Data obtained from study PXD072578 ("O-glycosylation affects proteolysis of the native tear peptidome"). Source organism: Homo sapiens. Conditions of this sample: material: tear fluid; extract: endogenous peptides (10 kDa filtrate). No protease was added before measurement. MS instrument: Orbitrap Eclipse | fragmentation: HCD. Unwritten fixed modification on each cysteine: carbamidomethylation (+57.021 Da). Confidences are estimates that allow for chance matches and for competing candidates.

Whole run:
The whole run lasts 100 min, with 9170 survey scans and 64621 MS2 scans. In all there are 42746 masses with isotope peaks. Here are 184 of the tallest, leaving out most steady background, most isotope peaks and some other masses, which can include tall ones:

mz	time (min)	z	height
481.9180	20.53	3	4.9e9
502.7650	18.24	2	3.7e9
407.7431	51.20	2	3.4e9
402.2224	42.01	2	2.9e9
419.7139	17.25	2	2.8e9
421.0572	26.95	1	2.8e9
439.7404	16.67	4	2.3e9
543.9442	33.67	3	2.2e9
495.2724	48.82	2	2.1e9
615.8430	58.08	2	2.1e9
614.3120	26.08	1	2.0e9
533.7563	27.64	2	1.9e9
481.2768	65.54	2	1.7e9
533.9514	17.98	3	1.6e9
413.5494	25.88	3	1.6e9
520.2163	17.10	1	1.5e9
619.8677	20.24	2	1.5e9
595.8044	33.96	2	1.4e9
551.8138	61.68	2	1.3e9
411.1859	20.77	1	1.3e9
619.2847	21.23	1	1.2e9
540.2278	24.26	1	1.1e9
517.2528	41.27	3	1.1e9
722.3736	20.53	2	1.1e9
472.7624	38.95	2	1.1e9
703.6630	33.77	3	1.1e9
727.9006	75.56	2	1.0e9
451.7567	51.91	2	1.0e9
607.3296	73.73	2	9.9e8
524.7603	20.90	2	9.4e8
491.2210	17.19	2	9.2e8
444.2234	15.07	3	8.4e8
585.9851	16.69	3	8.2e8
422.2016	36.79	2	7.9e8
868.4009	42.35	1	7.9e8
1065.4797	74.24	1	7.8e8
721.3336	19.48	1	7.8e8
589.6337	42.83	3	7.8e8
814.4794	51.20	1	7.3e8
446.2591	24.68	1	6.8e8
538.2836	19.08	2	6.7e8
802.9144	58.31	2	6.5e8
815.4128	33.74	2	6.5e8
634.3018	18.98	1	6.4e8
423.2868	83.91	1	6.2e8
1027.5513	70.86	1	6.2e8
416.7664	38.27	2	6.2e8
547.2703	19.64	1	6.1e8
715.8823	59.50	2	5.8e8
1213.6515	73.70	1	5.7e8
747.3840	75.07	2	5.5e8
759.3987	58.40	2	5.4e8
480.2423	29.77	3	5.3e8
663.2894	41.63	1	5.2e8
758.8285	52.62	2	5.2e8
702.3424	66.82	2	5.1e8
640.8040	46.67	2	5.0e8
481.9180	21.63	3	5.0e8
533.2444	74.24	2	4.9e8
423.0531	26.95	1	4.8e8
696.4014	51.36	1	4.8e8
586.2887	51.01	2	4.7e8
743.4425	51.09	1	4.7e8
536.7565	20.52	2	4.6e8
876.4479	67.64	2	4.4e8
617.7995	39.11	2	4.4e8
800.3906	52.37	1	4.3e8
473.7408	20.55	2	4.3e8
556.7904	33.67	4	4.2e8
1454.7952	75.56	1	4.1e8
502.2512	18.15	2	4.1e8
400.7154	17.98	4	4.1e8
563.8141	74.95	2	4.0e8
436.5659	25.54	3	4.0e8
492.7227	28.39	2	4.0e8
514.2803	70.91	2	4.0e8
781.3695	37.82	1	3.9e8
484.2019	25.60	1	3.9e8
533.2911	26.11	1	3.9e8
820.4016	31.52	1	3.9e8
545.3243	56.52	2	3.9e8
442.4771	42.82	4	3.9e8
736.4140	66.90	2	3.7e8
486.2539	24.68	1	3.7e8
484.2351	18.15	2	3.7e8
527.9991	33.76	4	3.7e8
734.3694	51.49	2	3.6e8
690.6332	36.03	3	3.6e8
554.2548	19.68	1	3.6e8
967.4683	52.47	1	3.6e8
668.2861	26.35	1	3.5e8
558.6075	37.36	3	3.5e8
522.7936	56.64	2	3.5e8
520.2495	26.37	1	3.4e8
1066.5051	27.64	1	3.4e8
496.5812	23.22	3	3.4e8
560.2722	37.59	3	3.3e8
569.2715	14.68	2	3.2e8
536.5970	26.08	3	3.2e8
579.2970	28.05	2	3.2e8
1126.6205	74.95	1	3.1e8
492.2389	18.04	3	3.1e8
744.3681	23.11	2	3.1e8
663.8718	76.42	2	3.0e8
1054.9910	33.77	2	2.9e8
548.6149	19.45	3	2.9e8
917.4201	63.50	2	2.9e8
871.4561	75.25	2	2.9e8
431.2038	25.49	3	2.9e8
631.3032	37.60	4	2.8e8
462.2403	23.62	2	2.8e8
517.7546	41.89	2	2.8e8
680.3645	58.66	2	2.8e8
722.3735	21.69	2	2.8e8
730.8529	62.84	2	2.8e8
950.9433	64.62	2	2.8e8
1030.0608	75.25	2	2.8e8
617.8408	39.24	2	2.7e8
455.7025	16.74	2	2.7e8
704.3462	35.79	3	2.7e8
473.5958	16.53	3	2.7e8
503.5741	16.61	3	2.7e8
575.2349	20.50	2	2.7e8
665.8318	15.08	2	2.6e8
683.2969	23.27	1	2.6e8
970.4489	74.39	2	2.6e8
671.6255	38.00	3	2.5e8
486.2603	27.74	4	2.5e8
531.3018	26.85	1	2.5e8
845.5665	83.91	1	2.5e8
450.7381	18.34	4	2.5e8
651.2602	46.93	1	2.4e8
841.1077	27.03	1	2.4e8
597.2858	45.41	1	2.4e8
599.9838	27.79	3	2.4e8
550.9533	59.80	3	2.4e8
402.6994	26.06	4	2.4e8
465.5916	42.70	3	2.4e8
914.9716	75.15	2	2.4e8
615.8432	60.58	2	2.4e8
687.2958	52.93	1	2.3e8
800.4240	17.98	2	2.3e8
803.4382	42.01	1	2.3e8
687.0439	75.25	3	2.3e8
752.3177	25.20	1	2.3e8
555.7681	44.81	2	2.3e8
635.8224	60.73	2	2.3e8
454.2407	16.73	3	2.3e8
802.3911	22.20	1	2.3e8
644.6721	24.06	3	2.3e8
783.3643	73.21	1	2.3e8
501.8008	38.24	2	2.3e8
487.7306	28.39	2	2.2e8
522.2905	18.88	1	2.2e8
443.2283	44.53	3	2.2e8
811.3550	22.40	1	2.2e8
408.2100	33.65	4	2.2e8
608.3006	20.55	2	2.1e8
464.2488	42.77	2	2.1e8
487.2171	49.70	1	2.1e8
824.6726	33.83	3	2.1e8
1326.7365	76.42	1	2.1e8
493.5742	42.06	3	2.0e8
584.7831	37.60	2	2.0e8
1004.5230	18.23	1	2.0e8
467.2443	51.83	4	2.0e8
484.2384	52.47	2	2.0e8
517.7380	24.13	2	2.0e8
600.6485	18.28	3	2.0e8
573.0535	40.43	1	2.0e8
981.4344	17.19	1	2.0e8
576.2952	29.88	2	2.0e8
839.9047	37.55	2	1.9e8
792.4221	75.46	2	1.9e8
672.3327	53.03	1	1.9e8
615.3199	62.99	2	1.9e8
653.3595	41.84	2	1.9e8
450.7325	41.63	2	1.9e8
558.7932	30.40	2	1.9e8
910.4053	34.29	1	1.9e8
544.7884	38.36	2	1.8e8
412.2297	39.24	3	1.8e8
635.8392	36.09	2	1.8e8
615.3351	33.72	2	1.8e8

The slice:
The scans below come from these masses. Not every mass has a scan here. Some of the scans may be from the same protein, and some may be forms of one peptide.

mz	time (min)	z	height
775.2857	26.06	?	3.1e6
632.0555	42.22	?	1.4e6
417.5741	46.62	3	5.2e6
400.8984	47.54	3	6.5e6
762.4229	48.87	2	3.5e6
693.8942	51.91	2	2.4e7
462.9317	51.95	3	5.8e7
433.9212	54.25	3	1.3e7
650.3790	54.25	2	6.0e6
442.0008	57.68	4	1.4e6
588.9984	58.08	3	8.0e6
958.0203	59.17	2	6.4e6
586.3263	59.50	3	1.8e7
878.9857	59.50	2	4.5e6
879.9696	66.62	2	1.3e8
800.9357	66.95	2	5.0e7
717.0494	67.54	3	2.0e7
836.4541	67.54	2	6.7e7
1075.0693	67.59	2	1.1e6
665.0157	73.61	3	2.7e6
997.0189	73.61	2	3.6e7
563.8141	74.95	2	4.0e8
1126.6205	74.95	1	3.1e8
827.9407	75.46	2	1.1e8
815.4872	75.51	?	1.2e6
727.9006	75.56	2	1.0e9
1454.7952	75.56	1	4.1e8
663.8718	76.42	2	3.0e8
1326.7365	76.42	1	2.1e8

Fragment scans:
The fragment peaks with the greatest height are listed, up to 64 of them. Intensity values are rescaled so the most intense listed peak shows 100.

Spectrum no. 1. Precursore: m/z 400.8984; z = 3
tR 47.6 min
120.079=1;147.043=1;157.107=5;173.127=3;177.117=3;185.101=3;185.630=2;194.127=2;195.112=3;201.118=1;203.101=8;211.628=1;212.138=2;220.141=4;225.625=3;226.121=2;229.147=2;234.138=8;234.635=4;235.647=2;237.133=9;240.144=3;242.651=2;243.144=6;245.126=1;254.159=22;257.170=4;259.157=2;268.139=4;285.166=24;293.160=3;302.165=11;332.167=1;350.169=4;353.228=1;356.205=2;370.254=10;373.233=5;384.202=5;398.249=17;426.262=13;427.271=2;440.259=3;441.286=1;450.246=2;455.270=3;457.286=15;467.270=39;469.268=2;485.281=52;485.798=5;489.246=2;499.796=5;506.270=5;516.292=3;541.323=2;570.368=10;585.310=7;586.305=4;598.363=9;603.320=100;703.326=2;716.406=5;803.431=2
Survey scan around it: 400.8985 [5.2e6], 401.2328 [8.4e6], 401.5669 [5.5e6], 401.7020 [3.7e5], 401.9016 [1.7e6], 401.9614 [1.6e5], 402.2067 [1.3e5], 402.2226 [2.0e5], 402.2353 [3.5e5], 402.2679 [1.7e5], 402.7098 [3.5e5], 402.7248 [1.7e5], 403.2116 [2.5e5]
Annotated peaks:
- F immonium, 120.079
- y2, 203.101
- b4-H2O++, 234.138
- b4++, 243.144
- y4-NH3++, 245.126
- int(PR), 254.159
- a2, 257.170
- b2-NH3, 268.139
- b2, 285.166
- y5-H2O++, 293.160
- y5++, 302.165
- y3, 350.169
- a3, 370.254
- b3, 398.249
- b7++, 426.262
- y8-NH3++, 450.246
- a4, 457.286
- b4-H2O, 467.270
- b4, 485.281
- y4-NH3, 489.246
- b8++, 499.796
- y4, 506.270
- a5, 570.368
- y5-H2O, 585.310
- b5, 598.363
- y5, 603.320
- y6, 716.406
- y7, 803.431
Suggested sequence: RQLSLPRFPS [confident]
From: Proline-rich protein 4 (PRR4, Q16378)

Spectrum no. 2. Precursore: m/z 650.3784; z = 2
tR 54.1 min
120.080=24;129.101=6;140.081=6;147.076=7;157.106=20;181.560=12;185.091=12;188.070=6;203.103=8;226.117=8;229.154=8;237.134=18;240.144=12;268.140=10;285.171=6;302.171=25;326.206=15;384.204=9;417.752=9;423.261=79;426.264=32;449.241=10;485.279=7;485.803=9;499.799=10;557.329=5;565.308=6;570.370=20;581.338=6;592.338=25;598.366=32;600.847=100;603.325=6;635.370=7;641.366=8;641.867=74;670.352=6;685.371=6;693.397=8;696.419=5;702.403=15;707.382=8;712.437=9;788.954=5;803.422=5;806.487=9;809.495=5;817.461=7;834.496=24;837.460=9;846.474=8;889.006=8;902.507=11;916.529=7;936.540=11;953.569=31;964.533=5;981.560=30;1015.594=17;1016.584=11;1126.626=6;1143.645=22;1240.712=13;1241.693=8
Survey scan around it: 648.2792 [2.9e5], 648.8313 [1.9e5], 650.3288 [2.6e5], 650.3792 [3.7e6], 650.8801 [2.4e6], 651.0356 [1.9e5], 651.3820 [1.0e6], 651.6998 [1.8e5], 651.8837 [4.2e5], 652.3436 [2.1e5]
Against scan 1, this peptide measures about 99.07 Da heavier. The peaks in common include scan 1's b2, b4, b5, b7++ and b8++. Shifted by that mass: that scan's y2 to 302.171 (y3 here), y3 to 449.241 (y4 here), y5 to 702.403 (y6 here), y7 to 902.507 (y8 here).
Annotated peaks:
- F immonium, 120.080
- b2-NH3, 268.140
- b2, 285.171
- y3, 302.171
- b7-NH3++, 417.752
- b7++, 426.264
- y4, 449.241
- b4, 485.279
- b8++, 499.799
- a5, 570.370
- b5-NH3, 581.338
- b5, 598.366
- precursor-H2O++, 641.366
- precursor-NH3++, 641.867
- y6-NH3, 685.371
- y6, 702.403
- b7-NH3, 834.496
- y8, 902.507
- b8-NH3, 981.560
- y9, 1015.594
- y10-NH3, 1126.626
- y10, 1143.645
Suggested sequence: RQLSLPRFPSV [confident]
From: Proline-rich protein 4 (PRR4, Q16378)

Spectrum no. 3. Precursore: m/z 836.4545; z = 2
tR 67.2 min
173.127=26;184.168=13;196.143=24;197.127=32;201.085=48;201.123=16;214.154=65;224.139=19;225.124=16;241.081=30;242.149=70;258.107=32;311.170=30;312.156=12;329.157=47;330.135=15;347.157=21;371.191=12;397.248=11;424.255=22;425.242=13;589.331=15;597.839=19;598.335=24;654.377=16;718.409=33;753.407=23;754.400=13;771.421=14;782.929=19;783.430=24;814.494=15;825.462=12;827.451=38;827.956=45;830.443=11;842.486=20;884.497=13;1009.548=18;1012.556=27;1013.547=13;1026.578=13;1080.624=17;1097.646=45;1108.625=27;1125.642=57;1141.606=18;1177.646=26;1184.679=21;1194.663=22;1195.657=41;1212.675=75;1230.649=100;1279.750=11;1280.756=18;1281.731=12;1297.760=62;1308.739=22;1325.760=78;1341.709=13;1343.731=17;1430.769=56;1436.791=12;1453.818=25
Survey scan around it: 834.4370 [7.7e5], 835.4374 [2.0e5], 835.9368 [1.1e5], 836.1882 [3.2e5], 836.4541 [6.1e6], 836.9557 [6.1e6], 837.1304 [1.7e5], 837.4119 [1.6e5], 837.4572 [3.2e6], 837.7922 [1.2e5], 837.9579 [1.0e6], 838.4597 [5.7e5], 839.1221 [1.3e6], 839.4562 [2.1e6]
Annotated peaks:
- int(LS-CO), 173.127
- y2-H2O, 201.085
- int(LS), 201.123
- a2, 214.154
- b2-H2O, 224.139
- b2-NH3, 225.124
- b2, 242.149
- int(QE), 258.107
- b3-H2O, 311.170
- b3-NH3, 312.156
- y3, 347.157
- int(LQE), 371.191
- b4-H2O, 424.255
- b4-NH3, 425.242
- b11-H2O++, 597.839
- b11-H2O++ 13C, 598.335
- b12-H2O++, 654.377
- b13-H2O++, 718.409
- b14-H2O++, 782.929
- b14-H2O++ 13C, 783.430
- a7, 814.494
- b7-NH3, 825.462
- precursor-H2O++, 827.451
- precursor-H2O++ 13C, 827.956
- b7, 842.486
- b9-NH3, 1009.548
- b9, 1026.578
- a10, 1097.646
- b10-NH3, 1108.625
- b10, 1125.642
- a11, 1184.679
- b11-H2O, 1194.663
- b11-NH3, 1195.657
- b11, 1212.675
- y11, 1230.649
- a12, 1297.760
- b12-NH3, 1308.739
- b12, 1325.760
- y12, 1343.731
- y13, 1430.769
- b13-NH3, 1436.791
- b13, 1453.818
Suggested sequence: QLSLPRFPSVSLQEA [confident]
From: Proline-rich protein 4 (PRR4, Q16378)

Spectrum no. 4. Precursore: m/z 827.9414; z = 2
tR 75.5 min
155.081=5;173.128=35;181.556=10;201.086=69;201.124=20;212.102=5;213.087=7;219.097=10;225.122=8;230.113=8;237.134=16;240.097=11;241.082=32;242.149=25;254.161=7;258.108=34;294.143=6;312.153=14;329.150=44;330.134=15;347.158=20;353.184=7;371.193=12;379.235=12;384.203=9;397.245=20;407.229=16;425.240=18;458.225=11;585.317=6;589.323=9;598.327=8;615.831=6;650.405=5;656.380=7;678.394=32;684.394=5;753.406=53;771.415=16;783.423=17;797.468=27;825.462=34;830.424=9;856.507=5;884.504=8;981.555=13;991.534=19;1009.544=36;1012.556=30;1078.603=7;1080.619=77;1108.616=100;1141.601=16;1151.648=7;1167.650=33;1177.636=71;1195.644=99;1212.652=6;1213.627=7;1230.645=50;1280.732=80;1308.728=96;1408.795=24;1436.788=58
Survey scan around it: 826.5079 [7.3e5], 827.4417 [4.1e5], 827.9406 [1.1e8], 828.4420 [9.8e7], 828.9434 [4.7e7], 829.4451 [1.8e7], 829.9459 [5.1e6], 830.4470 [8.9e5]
Relative to scan 3, this peptide measures about 17.03 Da lighter. The peaks in common include that scan's y3 and y11. Shifted by that mass: that scan's b2 to 225.122, b7 to 825.462, b9 to 1009.544, b10 to 1108.616, b11 to 1195.644.
Annotated peaks:
- int(LS-CO), 173.128
- y2-H2O, 201.086
- int(LS), 201.124
- y2, 219.097
- b2, 225.122
- int(QE-CO), 230.113
- int(QE-H2O), 240.097
- int(LQ), 242.149
- int(PR), 254.161
- int(QE), 258.108
- b3-H2O, 294.143
- b3, 312.153
- y3-H2O, 329.150
- y3, 347.158
- int(LQE-H2O), 353.184
- int(LQE), 371.193
- a4, 397.245
- b4-H2O, 407.229
- b4, 425.240
- int(SLQE), 458.225
- int(PRFPS), 585.317
- b11-H2O++, 589.323
- b11++, 598.327
- y11++, 615.831
- b6, 678.394
- b14++, 783.423
- a7, 797.468
- b7, 825.462
- y8, 830.424
- a9, 981.555
- b9-H2O, 991.534
- b9, 1009.544
- a10, 1080.619
- b10, 1108.616
- a11, 1167.650
- b11-H2O, 1177.636
- b11, 1195.644
- y11-NH3, 1213.627
- y11, 1230.645
- a12, 1280.732
- b12, 1308.728
- a13, 1408.795
- b13, 1436.788
Suggested sequence: (-17.03)-QLSLPRFPSVSLQEA [confident]
From: Proline-rich protein 4 (PRR4, Q16378)

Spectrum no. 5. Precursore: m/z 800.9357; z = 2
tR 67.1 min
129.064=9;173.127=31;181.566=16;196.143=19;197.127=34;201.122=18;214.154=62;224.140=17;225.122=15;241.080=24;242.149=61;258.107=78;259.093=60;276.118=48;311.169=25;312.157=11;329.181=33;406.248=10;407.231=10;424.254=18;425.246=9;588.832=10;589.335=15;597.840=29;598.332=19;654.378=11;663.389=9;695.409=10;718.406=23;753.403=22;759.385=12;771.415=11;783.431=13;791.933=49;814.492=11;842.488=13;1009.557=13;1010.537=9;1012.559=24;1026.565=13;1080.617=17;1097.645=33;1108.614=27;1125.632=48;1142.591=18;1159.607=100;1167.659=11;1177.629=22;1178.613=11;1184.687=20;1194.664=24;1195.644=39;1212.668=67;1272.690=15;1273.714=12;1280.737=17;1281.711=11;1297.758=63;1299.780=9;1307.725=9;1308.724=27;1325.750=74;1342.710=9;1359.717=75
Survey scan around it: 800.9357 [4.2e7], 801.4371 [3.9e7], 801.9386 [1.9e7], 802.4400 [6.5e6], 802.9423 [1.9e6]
Against scan 3, this peptide measures about 71.04 Da lighter. The peaks in common include scan 3's b2, b7, b9, b10, b11 and b12. Moved by the same mass: that scan's y3 to 276.118 (y2 here), y11 to 1159.607 (y10 here), y12 to 1272.690 (y11 here), y13 to 1359.717 (y12 here).
Annotated peaks:
- int(LS-CO), 173.127
- int(LS), 201.122
- a2, 214.154
- b2-H2O, 224.140
- b2-NH3, 225.122
- b2, 242.149
- y2-H2O, 258.107
- y2-NH3, 259.093
- y2, 276.118
- b3-H2O, 311.169
- b3-NH3, 312.157
- b3, 329.181
- b4-H2O, 424.254
- b11-H2O++, 597.840
- b11-NH3++, 598.332
- b12-H2O++, 654.378
- b12++, 663.389
- b6, 695.409
- b13-H2O++, 718.406
- y7, 759.385
- precursor-H2O++, 791.933
- a7, 814.492
- b7, 842.488
- b9-NH3, 1009.557
- b9, 1026.565
- a10, 1097.645
- b10-NH3, 1108.614
- b10, 1125.632
- y10-NH3, 1142.591
- y10, 1159.607
- b11-H2O, 1194.664
- b11-NH3, 1195.644
- b11, 1212.668
- y11, 1272.690
- a12, 1297.758
- b12-H2O, 1307.725
- b12-NH3, 1308.724
- b12, 1325.750
- y12-NH3, 1342.710
- y12, 1359.717
Suggested sequence: QLSLPRFPSVSLQE [confident]
From: Proline-rich protein 4 (PRR4, Q16378)

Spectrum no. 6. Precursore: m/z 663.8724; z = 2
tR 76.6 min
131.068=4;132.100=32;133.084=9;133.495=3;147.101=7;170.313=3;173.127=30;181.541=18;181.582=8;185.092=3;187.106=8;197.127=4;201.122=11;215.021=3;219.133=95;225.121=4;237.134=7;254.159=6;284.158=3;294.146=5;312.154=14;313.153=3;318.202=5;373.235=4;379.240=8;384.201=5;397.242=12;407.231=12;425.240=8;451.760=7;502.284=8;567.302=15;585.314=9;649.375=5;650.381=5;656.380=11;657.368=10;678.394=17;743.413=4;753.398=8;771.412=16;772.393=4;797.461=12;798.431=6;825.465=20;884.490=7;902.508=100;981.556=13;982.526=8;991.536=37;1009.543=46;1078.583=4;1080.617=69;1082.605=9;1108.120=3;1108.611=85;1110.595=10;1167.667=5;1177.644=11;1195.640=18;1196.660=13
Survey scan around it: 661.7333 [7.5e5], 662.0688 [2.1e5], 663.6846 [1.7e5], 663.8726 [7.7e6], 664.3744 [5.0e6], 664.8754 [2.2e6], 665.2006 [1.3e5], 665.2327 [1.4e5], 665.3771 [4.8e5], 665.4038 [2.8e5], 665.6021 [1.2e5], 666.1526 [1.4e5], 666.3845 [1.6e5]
Relative to scan 4, the neutral mass is about 328.14 Da lighter. Recurring here: that scan's b2, b3, b4, b6, b7, b9, b10 and b11. Shifted by that mass, divided by the ion's charge: that scan's y8 to 502.284 (y5 here), y11 to 902.508 (y8 here), y11++ to 451.760 (y8++ here).
Annotated peaks:
- y1, 132.100
- int(PS), 185.092
- int(SV), 187.106
- a2, 197.127
- y2-H2O, 201.122
- y2, 219.133
- b2, 225.121
- int(PR), 254.159
- a3, 284.158
- b3-H2O, 294.146
- b3, 312.154
- y3, 318.202
- a4, 397.242
- b4-H2O, 407.231
- b4, 425.240
- y8++, 451.760
- y5, 502.284
- int(PRFPS), 585.314
- b6, 678.394
- a7, 797.461
- b7, 825.465
- y8-H2O, 884.490
- y8, 902.508
- b9-H2O, 991.536
- b9, 1009.543
- a10, 1080.617
- b10, 1108.611
- b11-H2O, 1177.644
- b11, 1195.640
Suggested sequence: (-17.03)-QLSLPRFPSVSL [confident]
From: Proline-rich protein 4 (PRR4, Q16378)

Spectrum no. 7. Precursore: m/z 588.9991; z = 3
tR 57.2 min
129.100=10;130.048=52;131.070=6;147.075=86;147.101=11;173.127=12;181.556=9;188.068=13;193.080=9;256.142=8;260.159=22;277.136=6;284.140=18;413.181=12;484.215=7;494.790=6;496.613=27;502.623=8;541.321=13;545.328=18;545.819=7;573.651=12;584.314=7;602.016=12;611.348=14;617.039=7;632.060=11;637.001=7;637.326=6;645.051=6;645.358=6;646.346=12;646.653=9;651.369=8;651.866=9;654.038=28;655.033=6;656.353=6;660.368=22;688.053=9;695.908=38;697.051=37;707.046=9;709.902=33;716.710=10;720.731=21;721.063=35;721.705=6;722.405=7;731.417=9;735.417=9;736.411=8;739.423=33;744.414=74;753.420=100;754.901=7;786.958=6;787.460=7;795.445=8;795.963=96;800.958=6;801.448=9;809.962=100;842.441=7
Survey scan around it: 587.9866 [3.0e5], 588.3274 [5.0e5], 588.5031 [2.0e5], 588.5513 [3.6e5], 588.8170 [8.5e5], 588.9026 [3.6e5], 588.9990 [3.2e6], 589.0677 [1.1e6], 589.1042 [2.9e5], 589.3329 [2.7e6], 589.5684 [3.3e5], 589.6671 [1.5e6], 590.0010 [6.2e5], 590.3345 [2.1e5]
Annotated peaks:
- y1-NH3, 130.048
- y1, 147.075
- y2, 260.159
- b2-NH3, 277.136
- b8++, 494.790
- b11-H2O++, 651.369
- b11-NH3++, 651.866
- b11++, 660.368
- b12++, 709.902
- b6, 735.417
- y13++, 736.411
- b13-H2O++, 744.414
- b13++, 753.420
- b14-H2O++, 800.958
- b14-NH3++, 801.448
- b14++, 809.962
Suggested sequence: HRQLSLPRFPSVSLQ [confident]
From: Proline-rich protein 4 (PRR4, Q16378)

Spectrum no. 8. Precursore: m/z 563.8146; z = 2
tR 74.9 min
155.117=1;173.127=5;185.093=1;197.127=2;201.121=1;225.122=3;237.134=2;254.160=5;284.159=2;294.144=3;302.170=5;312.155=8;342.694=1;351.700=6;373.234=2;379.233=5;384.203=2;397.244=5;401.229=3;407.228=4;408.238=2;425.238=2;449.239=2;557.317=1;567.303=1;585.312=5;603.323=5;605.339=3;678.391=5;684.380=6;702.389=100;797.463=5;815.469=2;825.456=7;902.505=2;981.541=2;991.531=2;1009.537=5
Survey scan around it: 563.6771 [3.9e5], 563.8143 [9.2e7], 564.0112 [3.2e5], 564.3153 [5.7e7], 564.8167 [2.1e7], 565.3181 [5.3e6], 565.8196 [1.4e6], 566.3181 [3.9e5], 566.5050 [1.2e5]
Relative to scan 6, the neutral mass is about 200.12 Da lighter. Shared peaks include scan 6's b2, b3, b4, b6, b7 and b9. Moved by the same mass, divided by the ion's charge: that scan's y5 to 302.170 (y3 here), y8 to 702.389 (y6 here), y8++ to 351.700 (y6++ here).
Annotated peaks:
- int(LS-CO), 173.127
- a2, 197.127
- int(LS), 201.121
- b2, 225.122
- int(PR), 254.160
- a3, 284.159
- b3-H2O, 294.144
- y3, 302.170
- b3, 312.155
- y6-H2O++, 342.694
- y6++, 351.700
- a4, 397.244
- int(PRF), 401.229
- b4-H2O, 407.228
- y7++, 408.238
- b4, 425.238
- y4, 449.239
- int(PRFPS), 585.312
- y5, 605.339
- b6, 678.391
- y6-H2O, 684.380
- y6, 702.389
- y7-H2O, 797.463
- y7, 815.469
- b7, 825.456
- y8, 902.505
- a9, 981.541
- b9-H2O, 991.531
- b9, 1009.537
Suggested sequence: (-17.03)-QLSLPRFPSV [confident]
From: Proline-rich protein 4 (PRR4, Q16378)

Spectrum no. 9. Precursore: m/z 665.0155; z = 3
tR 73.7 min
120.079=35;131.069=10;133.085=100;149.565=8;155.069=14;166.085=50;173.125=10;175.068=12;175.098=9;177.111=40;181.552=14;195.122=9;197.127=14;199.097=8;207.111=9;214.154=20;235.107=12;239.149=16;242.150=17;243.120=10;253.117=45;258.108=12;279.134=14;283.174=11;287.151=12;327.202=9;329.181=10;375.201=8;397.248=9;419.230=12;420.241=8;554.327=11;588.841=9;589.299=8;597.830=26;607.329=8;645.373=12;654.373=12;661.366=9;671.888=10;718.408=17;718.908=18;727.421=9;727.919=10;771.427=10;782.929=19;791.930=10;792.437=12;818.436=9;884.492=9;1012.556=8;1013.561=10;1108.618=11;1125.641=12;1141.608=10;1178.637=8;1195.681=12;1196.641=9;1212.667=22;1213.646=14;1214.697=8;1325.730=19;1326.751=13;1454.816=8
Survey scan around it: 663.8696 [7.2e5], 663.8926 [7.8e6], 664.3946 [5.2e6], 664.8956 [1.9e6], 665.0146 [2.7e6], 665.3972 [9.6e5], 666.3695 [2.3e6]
Compared with scan 3, this peptide measures about 321.13 Da heavier. Recurring here: scan 3's b2, b10 and b11.
Annotated peaks:
- F immonium, 120.079
- y1, 166.085
- a2, 214.154
- y2-H2O, 235.107
- b2, 242.150
- y2, 253.117
- b3, 329.181
- b11-H2O++, 597.830
- b12-H2O++, 654.373
- b13-H2O++, 718.408
- b13-H2O++ 13C, 718.908
- b13++, 727.421
- b13++ 13C, 727.919
- b14-H2O++, 782.929
- b14++, 791.930
- b14++ 13C, 792.437
- b15-H2O++, 818.436
- b10-NH3, 1108.618
- b10, 1125.641
- b11, 1212.667
Suggested sequence: QLSLPRFPSVSLQEASSF [fairly confident]
From: Proline-rich protein 4 (PRR4, Q16378)

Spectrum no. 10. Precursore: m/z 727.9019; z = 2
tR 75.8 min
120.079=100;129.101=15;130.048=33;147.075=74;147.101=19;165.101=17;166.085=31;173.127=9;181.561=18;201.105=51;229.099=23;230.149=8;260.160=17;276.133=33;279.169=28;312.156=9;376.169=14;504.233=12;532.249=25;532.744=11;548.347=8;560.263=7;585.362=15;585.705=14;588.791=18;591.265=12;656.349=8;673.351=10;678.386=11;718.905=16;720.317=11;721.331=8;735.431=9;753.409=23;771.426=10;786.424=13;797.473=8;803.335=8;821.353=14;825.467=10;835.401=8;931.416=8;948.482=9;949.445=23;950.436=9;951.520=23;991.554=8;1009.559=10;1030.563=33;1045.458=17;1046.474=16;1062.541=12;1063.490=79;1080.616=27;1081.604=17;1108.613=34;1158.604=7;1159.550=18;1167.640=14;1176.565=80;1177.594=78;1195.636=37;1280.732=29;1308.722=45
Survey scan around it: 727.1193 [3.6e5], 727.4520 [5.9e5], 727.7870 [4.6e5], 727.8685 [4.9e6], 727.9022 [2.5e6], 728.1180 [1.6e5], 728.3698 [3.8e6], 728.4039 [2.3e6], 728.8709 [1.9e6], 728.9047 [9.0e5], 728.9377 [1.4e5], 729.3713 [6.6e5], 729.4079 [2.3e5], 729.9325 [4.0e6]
Compared with scan 6, the neutral mass is about 128.06 Da heavier. Shared peaks include that scan's b3, b6, b7, b9, b10 and b11. Shifted by that mass: scan 6's y1 to 260.160 (y2 here), y8 to 1030.563 (y9 here).
Annotated peaks:
- F immonium, 120.079
- y1-NH3, 130.048
- y1, 147.075
- y2, 260.160
- b3, 312.156
- b6, 678.386
- precursor-H2O++, 718.905
- b7, 825.467
- b9-H2O, 991.554
- b9, 1009.559
- y9, 1030.563
- a10, 1080.616
- b10, 1108.613
- b11, 1195.636
- a12, 1280.732
- b12, 1308.722
Suggested sequence: (-17.03)-QLSLPRFPSVSLQ [confident]
From: Proline-rich protein 4 (PRR4, Q16378)

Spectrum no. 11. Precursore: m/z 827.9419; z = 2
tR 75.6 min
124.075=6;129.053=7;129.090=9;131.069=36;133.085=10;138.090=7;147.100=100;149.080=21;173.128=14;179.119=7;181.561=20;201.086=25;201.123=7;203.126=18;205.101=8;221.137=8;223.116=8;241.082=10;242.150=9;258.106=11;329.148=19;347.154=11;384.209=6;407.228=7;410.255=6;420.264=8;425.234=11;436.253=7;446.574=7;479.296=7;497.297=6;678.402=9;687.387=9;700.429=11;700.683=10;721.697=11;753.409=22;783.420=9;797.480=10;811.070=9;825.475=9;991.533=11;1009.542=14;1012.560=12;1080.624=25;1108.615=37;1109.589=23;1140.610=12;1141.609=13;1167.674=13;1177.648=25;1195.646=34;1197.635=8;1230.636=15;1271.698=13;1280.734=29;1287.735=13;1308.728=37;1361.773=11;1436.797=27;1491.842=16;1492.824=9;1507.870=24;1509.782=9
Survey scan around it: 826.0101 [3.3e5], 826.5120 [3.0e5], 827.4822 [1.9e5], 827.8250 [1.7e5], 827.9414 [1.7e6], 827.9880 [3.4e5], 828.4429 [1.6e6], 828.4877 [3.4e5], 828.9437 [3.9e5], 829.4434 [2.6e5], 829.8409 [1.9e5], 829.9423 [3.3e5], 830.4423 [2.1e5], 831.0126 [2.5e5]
Same precursor as scan 4 and at about the same time. The peaks in common include scan 4's b9, b10, b11, b12, b13, b14++, y3 and y11.
Annotated peaks:
- y2-H2O, 201.086
- y3-H2O, 329.148
- y3, 347.154
- b4-H2O, 407.228
- b4, 425.234
- b6, 678.402
- b14++, 783.420
- b7, 825.475
- b9-H2O, 991.533
- b9, 1009.542
- a10, 1080.624
- b10, 1108.615
- b11-H2O, 1177.648
- b11, 1195.646
- y11, 1230.636
- a12, 1280.734
- b12, 1308.728
- b13, 1436.797
Suggested sequence: (-17.03)-QLSLPRFPSVSLQEA [confident]
From: Proline-rich protein 4 (PRR4, Q16378)

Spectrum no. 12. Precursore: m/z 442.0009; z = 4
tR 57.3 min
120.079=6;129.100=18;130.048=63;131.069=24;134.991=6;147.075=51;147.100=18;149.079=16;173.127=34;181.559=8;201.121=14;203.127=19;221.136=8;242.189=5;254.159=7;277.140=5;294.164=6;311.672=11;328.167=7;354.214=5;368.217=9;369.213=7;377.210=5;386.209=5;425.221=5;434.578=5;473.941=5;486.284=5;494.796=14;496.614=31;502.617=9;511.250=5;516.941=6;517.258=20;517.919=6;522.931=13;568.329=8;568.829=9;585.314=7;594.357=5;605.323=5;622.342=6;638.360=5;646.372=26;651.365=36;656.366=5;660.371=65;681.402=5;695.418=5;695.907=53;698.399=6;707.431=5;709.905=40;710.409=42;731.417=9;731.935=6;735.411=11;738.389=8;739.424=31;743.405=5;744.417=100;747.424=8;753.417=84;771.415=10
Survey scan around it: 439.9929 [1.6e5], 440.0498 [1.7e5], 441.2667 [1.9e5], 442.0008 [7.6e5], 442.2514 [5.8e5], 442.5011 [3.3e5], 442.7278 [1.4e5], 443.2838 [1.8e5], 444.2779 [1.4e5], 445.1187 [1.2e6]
The same neutral mass as scan 7, in a different charge state and at about the same time. Shared peaks include that scan's b8++, b11++, b12++, b13++ and y1.
Annotated peaks:
- F immonium, 120.079
- y1-NH3, 130.048
- y1, 147.075
- int(LS-CO), 173.127
- int(LS), 201.121
- int(PR), 254.159
- b2-NH3, 277.140
- b2, 294.164
- b5++, 311.672
- b6++, 368.217
- b8-NH3++, 486.284
- b8++, 494.796
- b13+++, 502.617
- b9++, 568.329
- b9++ 13C, 568.829
- int(PRFPS), 585.314
- b5, 622.342
- b11-H2O++, 651.365
- b11++, 660.371
- b12++, 709.905
- b12++ 13C, 710.409
- b13-H2O++, 744.417
- b13++, 753.417
Suggested sequence: HRQLSLPRFPSVSLQ [confident]
From: Proline-rich protein 4 (PRR4, Q16378)

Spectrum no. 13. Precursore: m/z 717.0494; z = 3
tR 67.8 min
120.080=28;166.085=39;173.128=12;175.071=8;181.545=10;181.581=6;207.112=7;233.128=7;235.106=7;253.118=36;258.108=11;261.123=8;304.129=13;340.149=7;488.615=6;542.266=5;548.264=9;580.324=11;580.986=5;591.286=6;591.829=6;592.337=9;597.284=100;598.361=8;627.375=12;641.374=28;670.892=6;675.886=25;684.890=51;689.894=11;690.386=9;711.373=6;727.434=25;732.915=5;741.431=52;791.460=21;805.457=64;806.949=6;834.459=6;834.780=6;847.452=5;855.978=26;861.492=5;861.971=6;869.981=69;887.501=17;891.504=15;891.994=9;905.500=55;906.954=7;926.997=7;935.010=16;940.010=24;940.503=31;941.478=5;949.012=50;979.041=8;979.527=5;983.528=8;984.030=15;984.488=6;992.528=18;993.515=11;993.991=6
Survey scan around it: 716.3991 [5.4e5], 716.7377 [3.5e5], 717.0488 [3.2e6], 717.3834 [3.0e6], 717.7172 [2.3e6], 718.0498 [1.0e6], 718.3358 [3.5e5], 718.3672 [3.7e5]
Against scan 9, the neutral mass is about 156.10 Da heavier. The peaks in common include scan 9's y1 and y2. Shifted by that mass, divided by the ion's charge: scan 9's b13++ to 805.457 (b14++ here), b14++ to 869.981 (b15++ here).
Annotated peaks:
- F immonium, 120.080
- y1, 166.085
- int(SS), 175.071
- y2-H2O, 235.106
- y2, 253.118
- int(QE), 258.108
- y3, 340.149
- b5, 598.361
- b11++, 641.374
- b12-H2O++, 675.886
- b12++, 684.890
- precursor-NH3+++, 711.373
- b13-NH3++, 732.915
- b13++, 741.431
- b14++, 805.457
- b15++, 869.981
- b16++, 905.500
- b17-H2O++, 940.010
- b17-NH3++, 940.503
- b17++, 949.012
- b18-H2O++, 983.528
- b18-NH3++, 984.030
- b18++, 992.528
Suggested sequence: RQLSLPRFPSVSLQEASSF [confident]
From: Proline-rich protein 4 (PRR4, Q16378)

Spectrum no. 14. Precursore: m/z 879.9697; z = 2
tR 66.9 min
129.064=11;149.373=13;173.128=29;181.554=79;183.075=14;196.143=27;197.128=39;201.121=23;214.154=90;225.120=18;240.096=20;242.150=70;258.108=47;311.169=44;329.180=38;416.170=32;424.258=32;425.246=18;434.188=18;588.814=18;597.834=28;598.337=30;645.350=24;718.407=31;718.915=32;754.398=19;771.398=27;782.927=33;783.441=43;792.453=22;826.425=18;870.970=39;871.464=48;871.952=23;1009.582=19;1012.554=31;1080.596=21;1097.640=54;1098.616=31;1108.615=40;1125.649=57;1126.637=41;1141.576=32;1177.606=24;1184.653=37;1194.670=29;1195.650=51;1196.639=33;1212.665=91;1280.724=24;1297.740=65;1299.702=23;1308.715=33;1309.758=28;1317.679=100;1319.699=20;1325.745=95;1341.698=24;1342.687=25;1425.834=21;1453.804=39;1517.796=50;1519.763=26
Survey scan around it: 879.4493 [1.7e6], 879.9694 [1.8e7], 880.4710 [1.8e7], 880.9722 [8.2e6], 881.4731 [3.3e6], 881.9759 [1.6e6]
Compared with scan 3, this peptide measures about 87.03 Da heavier. Recurring here: that scan's b2, b10, b11, b12 and b13. Shifted by that mass: that scan's y3 to 434.188 (y4 here), y11 to 1317.679 (y12 here), y13 to 1517.796 (y14 here).
Annotated peaks:
- int(LS-CO), 173.128
- int(LS), 201.121
- a2, 214.154
- b2-NH3, 225.120
- int(QE-H2O), 240.096
- b2, 242.150
- int(QE), 258.108
- b3-H2O, 311.169
- b3, 329.180
- y4-H2O, 416.170
- b4-H2O, 424.258
- b4-NH3, 425.246
- y4, 434.188
- b11-H2O++, 597.834
- b11-NH3++, 598.337
- b13-H2O++, 718.407
- b13-H2O++ 13C, 718.915
- b14-H2O++, 782.927
- precursor-H2O++, 870.970
- precursor-NH3++, 871.464
- a10, 1097.640
- b10-NH3, 1108.615
- b10, 1125.649
- b11-H2O, 1194.670
- b11-NH3, 1195.650
- b11, 1212.665
- b12-NH3, 1308.715
- y12, 1317.679
- b12, 1325.745
- b13, 1453.804
- y14, 1517.796
Suggested sequence: QLSLPRFPSVSLQEAS [fairly confident]
From: Proline-rich protein 4 (PRR4, Q16378)

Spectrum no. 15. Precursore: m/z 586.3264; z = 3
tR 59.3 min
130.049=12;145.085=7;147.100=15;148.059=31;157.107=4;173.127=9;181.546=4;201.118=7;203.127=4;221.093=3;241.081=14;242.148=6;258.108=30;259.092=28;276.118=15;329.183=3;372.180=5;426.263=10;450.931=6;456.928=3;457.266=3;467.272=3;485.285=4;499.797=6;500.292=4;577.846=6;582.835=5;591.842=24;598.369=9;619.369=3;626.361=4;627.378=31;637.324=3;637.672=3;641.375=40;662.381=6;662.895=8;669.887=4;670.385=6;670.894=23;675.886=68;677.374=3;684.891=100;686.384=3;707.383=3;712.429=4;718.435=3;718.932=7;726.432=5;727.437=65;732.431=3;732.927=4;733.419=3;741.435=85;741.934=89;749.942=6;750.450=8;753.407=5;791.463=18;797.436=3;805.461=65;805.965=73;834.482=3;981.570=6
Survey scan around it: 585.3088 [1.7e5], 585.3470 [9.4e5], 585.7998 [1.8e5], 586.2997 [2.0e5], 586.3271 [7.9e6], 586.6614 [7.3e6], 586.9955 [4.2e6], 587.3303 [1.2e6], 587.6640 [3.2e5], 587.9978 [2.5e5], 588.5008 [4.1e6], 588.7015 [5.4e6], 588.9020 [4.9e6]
Relative to scan 5, this peptide measures about 156.10 Da heavier. Recurring here: that scan's y2. Shifted by that mass, divided by the ion's charge: that scan's b3 to 485.285 (b4 here), b12++ to 741.435 (b13++ here).
Annotated peaks:
- y1-H2O, 130.049
- y1, 148.059
- int(QL), 242.148
- y2-H2O, 258.108
- y2-NH3, 259.092
- y2, 276.118
- int(QLS), 329.183
- y3-NH3, 372.180
- b7++, 426.263
- b4-H2O, 467.272
- b4, 485.285
- b8++, 499.797
- b10-H2O++, 582.835
- b10++, 591.842
- b5, 598.369
- b11++, 641.375
- b12-H2O++, 675.886
- b12++, 684.891
- b13-H2O++, 732.431
- b13-NH3++, 732.927
- b13++, 741.435
- b13++ 13C, 741.934
- b14++, 805.461
- b14++ 13C, 805.965
- b7-NH3, 834.482
- b8-NH3, 981.570
Suggested sequence: RQLSLPRFPSVSLQE [confident]
From: Proline-rich protein 4 (PRR4, Q16378)

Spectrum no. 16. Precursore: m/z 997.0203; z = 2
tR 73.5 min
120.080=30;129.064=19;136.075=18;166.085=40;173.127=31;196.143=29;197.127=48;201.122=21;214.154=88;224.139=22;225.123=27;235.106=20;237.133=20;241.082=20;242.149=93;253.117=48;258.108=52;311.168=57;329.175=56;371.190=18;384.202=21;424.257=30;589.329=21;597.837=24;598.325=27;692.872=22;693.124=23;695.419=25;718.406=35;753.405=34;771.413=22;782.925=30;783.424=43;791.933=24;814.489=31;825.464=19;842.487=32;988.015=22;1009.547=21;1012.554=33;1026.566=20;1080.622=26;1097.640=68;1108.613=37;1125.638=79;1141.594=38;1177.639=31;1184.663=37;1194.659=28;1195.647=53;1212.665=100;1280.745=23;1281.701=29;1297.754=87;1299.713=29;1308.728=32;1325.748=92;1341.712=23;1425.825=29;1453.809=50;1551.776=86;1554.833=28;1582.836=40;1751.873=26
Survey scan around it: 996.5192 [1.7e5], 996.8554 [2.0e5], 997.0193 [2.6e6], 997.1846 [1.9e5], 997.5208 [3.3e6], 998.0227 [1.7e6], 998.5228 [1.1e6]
Same neutral mass as scan 9, at another charge and at about the same time. The peaks in common include scan 9's b2, b10, b11, b14++, y1 and y2.
Annotated peaks:
- F immonium, 120.080
- y1, 166.085
- int(LS-CO), 173.127
- int(LS), 201.122
- a2, 214.154
- b2-H2O, 224.139
- b2-NH3, 225.123
- y2-H2O, 235.106
- b2, 242.149
- y2, 253.117
- int(QE), 258.108
- b3-H2O, 311.168
- int(LQE), 371.190
- b4-H2O, 424.257
- b11-H2O++, 597.837
- b11-NH3++, 598.325
- b6, 695.419
- b13-H2O++, 718.406
- b14-H2O++, 782.925
- b14-NH3++, 783.424
- b14++, 791.933
- a7, 814.489
- b7-NH3, 825.464
- b7, 842.487
- precursor-H2O++, 988.015
- b9-NH3, 1009.547
- b9, 1026.566
- a10, 1097.640
- b10-NH3, 1108.613
- b10, 1125.638
- b11-H2O, 1194.659
- b11-NH3, 1195.647
- b11, 1212.665
- a12, 1297.754
- b12-NH3, 1308.728
- b12, 1325.748
- b13, 1453.809
- y14, 1551.776
- b14, 1582.836
- y16, 1751.873
Suggested sequence: QLSLPRFPSVSLQEASSF [confident]
From: Proline-rich protein 4 (PRR4, Q16378)

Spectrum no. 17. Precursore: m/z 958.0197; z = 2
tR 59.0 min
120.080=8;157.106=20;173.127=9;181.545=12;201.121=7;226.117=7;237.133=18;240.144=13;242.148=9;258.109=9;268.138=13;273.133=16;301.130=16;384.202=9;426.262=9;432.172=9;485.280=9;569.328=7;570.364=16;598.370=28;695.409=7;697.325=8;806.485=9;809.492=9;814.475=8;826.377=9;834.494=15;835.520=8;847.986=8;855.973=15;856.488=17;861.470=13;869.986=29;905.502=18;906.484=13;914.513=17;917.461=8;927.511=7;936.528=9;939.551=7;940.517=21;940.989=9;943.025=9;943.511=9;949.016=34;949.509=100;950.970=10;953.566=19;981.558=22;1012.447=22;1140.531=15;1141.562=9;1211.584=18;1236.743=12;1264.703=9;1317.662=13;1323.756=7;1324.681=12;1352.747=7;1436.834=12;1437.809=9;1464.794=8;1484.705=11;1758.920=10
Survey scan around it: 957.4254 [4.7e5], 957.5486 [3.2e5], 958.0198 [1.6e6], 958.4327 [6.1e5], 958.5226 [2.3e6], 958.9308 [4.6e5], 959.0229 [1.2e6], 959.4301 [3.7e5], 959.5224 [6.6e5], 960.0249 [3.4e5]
Relative to scan 13, the neutral mass is about 234.10 Da lighter. Recurring here: that scan's b5, b15++ and b16++.
Annotated peaks:
- F immonium, 120.080
- b2-NH3, 268.138
- b4, 485.280
- b5, 598.370
- b6, 695.409
- b7-NH3, 834.494
- b15-NH3++, 861.470
- b15++, 869.986
- b16++, 905.502
- y9, 917.461
- precursor-H2O++, 949.016
- precursor-NH3++, 949.509
- b8-NH3, 981.558
- b11-NH3, 1264.703
- y12, 1317.662
- y16, 1758.920
Suggested sequence: RQLSLPRFPSVSLQEAS [fairly confident]
From: Proline-rich protein 4 (PRR4, Q16378)
Another precursor seems to contribute: NWMCLAKWESGYNTR (2+), giving b2 301.130, b3 432.172, y6 697.325, y8 1012.447, y10 1211.584

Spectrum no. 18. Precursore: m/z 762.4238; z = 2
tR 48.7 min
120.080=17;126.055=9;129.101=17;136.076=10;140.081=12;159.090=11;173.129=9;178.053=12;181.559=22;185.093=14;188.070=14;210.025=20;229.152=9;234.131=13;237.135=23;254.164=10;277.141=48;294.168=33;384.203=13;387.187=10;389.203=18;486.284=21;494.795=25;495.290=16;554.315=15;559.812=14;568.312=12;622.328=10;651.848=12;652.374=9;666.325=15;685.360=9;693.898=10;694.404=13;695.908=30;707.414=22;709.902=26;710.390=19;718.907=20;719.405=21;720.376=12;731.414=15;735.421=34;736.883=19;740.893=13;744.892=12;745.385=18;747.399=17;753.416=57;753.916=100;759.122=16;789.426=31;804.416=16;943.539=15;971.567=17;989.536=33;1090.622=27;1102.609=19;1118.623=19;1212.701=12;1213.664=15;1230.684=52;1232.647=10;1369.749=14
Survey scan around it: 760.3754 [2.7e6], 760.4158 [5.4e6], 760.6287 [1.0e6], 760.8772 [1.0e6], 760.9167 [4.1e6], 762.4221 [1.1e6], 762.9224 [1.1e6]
Against scan 12, this peptide measures about 241.14 Da lighter. Shared peaks include that scan's b2, b8++ and b12++.
Annotated peaks:
- F immonium, 120.080
- int(PS), 185.093
- b2-NH3, 277.141
- b2, 294.168
- y4, 389.203
- b8-NH3++, 486.284
- b8++, 494.795
- b9-NH3++, 559.812
- b11-NH3++, 651.848
- y12++, 693.898
- y12++ 13C, 694.404
- b12++, 709.902
- b6, 735.421
- precursor-H2O++, 753.416
- precursor-NH3++, 753.916
- y7, 789.426
- b8-NH3, 971.567
- y9, 989.536
- y10, 1102.609
- b9-NH3, 1118.623
- y11-NH3, 1213.664
- y11, 1230.684
- y12-NH3, 1369.749
Suggested sequence: HRQLSLPRFPSVS [confident]
From: Proline-rich protein 4 (PRR4, Q16378)

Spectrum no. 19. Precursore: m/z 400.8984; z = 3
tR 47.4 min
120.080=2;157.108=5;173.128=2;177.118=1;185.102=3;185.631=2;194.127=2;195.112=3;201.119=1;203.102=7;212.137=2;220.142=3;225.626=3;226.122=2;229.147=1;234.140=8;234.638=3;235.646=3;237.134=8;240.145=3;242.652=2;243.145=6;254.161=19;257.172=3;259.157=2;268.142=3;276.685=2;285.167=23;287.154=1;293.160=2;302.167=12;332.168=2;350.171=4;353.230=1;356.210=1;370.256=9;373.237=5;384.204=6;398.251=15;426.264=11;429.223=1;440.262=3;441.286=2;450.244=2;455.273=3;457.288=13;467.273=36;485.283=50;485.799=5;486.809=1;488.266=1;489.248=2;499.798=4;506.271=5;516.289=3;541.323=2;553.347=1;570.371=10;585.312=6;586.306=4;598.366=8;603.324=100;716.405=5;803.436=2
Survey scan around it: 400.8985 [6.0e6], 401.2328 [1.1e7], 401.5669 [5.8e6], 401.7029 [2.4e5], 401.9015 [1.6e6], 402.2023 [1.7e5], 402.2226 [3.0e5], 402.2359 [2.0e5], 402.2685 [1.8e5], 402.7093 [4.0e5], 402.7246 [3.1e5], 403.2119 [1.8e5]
The same precursor as scan 1 and at about the same time. The peaks in common include that scan's b8++, y2, y3, y4, y5, y5++, y6 and y7.
Annotated peaks:
- F immonium, 120.080
- y2, 203.102
- b4-H2O++, 234.140
- b4++, 243.145
- int(PR), 254.161
- a2, 257.172
- b2-NH3, 268.142
- b2, 285.167
- y5-H2O++, 293.160
- y5++, 302.167
- y3, 350.171
- a3, 370.256
- b3, 398.251
- b7++, 426.264
- a4, 457.288
- b4-H2O, 467.273
- b4, 485.283
- y4-H2O, 488.266
- y4-NH3, 489.248
- b8++, 499.798
- y4, 506.271
- a5, 570.371
- y5-H2O, 585.312
- b5, 598.366
- y5, 603.324
- y6, 716.405
- y7, 803.436
Suggested sequence: RQLSLPRFPS [confident]
From: Proline-rich protein 4 (PRR4, Q16378)

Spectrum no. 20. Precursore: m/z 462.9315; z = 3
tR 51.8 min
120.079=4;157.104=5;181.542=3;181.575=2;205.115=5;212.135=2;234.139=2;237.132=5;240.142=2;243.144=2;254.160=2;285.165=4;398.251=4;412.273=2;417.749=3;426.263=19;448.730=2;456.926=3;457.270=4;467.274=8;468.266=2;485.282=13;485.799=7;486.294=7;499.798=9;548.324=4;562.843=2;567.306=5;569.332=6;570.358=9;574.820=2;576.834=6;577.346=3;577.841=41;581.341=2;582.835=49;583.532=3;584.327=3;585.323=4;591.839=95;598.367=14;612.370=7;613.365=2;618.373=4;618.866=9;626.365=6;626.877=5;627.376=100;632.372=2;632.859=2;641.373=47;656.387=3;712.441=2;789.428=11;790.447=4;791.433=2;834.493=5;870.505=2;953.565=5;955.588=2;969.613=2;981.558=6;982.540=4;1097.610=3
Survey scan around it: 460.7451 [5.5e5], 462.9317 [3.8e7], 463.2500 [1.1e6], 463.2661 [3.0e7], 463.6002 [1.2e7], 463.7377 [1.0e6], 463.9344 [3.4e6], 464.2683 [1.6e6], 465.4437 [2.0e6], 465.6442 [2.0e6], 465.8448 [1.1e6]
Relative to scan 2, the neutral mass is about 87.03 Da heavier. Shared peaks include scan 2's b2, b4, b5, b7++ and b8++. Moved by the same mass: scan 2's y6 to 789.428 (y7 here).
Annotated peaks:
- F immonium, 120.079
- y2, 205.115
- b4-H2O++, 234.139
- b4++, 243.144
- int(PR), 254.160
- b2, 285.165
- b3, 398.251
- b7-NH3++, 417.749
- b7++, 426.263
- precursor-H2O+++, 456.926
- b4-H2O, 467.274
- b4, 485.282
- b8++, 499.798
- b9++, 548.324
- b5-NH3, 581.341
- b10-H2O++, 582.835
- b10++, 591.839
- b5, 598.367
- b11-H2O++, 632.372
- b11-NH3++, 632.859
- b11++, 641.373
- y7, 789.428
- b7-NH3, 834.493
- b8-NH3, 981.558
Suggested sequence: RQLSLPRFPSVS [confident]
From: Proline-rich protein 4 (PRR4, Q16378)

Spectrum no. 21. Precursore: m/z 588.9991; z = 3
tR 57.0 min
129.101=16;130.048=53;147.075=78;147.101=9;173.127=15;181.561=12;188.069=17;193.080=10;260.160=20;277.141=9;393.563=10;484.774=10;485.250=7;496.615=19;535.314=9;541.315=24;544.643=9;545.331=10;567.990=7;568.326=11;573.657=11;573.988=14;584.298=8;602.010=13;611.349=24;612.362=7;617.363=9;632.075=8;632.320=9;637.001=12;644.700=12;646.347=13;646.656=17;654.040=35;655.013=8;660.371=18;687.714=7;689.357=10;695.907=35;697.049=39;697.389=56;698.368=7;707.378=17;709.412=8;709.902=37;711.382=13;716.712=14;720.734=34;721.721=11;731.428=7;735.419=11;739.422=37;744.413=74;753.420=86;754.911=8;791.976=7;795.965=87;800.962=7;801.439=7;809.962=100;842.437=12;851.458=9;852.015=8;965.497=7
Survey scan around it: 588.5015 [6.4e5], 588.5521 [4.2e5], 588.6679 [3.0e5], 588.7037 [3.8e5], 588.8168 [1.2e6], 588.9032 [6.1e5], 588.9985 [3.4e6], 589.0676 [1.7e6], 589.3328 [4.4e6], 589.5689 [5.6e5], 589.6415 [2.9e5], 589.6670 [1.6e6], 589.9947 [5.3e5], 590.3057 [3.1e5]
The same precursor as scan 7 and at about the same time. Shared peaks include that scan's b6, b11++, b12++, b13++, b14++, y1 and y2.
Annotated peaks:
- y1-NH3, 130.048
- y1, 147.075
- y2, 260.160
- b2-NH3, 277.141
- b4, 535.314
- b9++, 568.326
- b11++, 660.371
- b12++, 709.902
- b6, 735.419
- b13-H2O++, 744.413
- b13++, 753.420
- b14-H2O++, 800.962
- b14-NH3++, 801.439
- b14++, 809.962
Suggested sequence: HRQLSLPRFPSVSLQ [confident]
From: Proline-rich protein 4 (PRR4, Q16378)

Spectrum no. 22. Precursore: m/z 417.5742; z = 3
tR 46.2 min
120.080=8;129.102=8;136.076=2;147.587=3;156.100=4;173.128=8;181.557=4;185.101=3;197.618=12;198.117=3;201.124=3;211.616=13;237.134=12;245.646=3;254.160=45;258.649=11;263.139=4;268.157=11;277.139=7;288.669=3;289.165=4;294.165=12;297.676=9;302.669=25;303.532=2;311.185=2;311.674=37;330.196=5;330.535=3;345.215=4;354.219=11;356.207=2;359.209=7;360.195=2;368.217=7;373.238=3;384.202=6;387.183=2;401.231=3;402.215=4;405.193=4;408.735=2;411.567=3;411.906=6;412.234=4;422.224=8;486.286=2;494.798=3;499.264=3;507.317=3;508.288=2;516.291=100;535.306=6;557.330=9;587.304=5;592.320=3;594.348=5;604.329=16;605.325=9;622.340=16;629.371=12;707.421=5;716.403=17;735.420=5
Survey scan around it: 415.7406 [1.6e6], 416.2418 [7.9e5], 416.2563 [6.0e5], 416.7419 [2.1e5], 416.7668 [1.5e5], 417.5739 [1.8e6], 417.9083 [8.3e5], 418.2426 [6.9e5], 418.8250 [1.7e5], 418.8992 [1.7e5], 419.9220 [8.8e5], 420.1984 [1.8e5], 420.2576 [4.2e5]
Relative to scan 18, this peptide measures about 273.13 Da lighter. Recurring here: scan 18's b2, b6 and b8++. Shifted by that mass, divided by the ion's charge: scan 18's y7 to 516.291 (y4 here), y9 to 716.403 (y6 here), y12++ to 557.330 (y9++ here).
Annotated peaks:
- F immonium, 120.080
- b2++, 147.587
- int(LS-CO), 173.128
- int(LS), 201.124
- b3++, 211.616
- int(PR), 254.160
- y4++, 258.649
- y2, 263.139
- b4++, 268.157
- b2-NH3, 277.139
- b2, 294.165
- b5-H2O++, 302.669
- b5++, 311.674
- b6-H2O++, 359.209
- b6++, 368.217
- y3-H2O, 401.231
- y3-NH3, 402.215
- b3-NH3, 405.193
- precursor-H2O+++, 411.567
- precursor-NH3+++, 411.906
- b3, 422.224
- b8-NH3++, 486.286
- b8++, 494.798
- y4-NH3, 499.264
- y4, 516.291
- b4, 535.306
- y9++, 557.330
- a5, 594.348
- b5-H2O, 604.329
- b5-NH3, 605.325
- b5, 622.340
- y5, 629.371
- y6, 716.403
- b6, 735.420
Suggested sequence: HRQLSLPRFP [confident]
From: Proline-rich protein 4 (PRR4, Q16378)

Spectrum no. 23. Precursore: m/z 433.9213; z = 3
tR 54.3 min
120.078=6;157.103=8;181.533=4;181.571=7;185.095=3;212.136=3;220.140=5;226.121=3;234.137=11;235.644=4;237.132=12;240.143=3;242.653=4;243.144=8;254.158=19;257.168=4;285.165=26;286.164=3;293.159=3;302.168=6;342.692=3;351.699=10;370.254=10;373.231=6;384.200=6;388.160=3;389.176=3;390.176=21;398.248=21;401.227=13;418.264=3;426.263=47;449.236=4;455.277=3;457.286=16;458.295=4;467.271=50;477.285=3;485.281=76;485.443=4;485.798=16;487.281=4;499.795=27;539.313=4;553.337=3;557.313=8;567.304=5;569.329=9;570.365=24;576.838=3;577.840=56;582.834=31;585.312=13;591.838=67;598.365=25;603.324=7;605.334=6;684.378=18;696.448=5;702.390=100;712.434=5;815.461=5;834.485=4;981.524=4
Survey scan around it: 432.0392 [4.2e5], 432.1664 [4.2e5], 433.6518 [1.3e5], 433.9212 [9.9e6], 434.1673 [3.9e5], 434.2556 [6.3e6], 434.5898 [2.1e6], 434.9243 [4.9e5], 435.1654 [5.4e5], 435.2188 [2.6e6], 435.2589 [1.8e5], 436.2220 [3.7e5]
The same neutral mass as scan 2, in a different charge state and at about the same time. Shared peaks include scan 2's b2, b4, b5, b7++, b8++, y3, y4 and y6.
Annotated peaks:
- F immonium, 120.078
- b4-H2O++, 234.137
- b4++, 243.144
- int(PR), 254.158
- a2, 257.168
- b2, 285.165
- y3, 302.168
- y6-H2O++, 342.692
- y6++, 351.699
- a3, 370.254
- b3, 398.248
- int(PRF), 401.227
- b7++, 426.263
- y4, 449.236
- a4, 457.286
- b4-H2O, 467.271
- b4, 485.281
- b8++, 499.795
- b9-H2O++, 539.313
- a5, 570.365
- b10-H2O++, 582.834
- int(PRFPS), 585.312
- b10++, 591.838
- b5, 598.365
- y5, 605.334
- y6-H2O, 684.378
- y6, 702.390
- y7, 815.461
- b7-NH3, 834.485
Suggested sequence: RQLSLPRFPSV [confident]
From: Proline-rich protein 4 (PRR4, Q16378)

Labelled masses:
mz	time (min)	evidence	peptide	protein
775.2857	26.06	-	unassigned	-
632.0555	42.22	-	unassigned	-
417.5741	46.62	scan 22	HRQLSLPRFP	PRR4
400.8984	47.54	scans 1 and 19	RQLSLPRFPS	PRR4
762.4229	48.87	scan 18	HRQLSLPRFPSVS	PRR4
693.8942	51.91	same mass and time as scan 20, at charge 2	RQLSLPRFPSVS	PRR4
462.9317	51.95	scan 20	RQLSLPRFPSVS	PRR4
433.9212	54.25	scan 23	RQLSLPRFPSV	PRR4
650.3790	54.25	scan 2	RQLSLPRFPSV	PRR4
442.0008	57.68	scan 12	HRQLSLPRFPSVSLQ	PRR4
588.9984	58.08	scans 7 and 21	HRQLSLPRFPSVSLQ	PRR4
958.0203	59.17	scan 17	RQLSLPRFPSVSLQEAS	PRR4
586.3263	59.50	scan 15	RQLSLPRFPSVSLQE	PRR4
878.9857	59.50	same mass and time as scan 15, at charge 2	RQLSLPRFPSVSLQE	PRR4
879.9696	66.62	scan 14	QLSLPRFPSVSLQEAS	PRR4
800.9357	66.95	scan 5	QLSLPRFPSVSLQE	PRR4
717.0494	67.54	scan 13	RQLSLPRFPSVSLQEASSF	PRR4
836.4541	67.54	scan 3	QLSLPRFPSVSLQEA	PRR4
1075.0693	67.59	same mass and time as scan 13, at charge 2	RQLSLPRFPSVSLQEASSF	PRR4
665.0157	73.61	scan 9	QLSLPRFPSVSLQEASSF	PRR4
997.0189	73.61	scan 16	QLSLPRFPSVSLQEASSF	PRR4
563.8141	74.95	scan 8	(-17.03)-QLSLPRFPSV	PRR4
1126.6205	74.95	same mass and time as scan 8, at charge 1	(-17.03)-QLSLPRFPSV	PRR4
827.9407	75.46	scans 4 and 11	(-17.03)-QLSLPRFPSVSLQEA	PRR4
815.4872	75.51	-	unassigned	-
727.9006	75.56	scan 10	(-17.03)-QLSLPRFPSVSLQ	PRR4
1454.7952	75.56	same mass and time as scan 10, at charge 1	(-17.03)-QLSLPRFPSVSLQ	PRR4
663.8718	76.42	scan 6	(-17.03)-QLSLPRFPSVSL	PRR4
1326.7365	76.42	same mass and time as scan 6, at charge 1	(-17.03)-QLSLPRFPSVSL	PRR4

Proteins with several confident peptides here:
- Scans 1, 2, 3, 4, 5, 6, 7, 8, 9, 10, 11, 12, 13, 14, 15, 16, 17, 18, 19, 20, 21, 22 and 23: 16 peptides of Proline-rich protein 4 (PRR4, Q16378). These scans cover residues 99-118 of its 134 residues.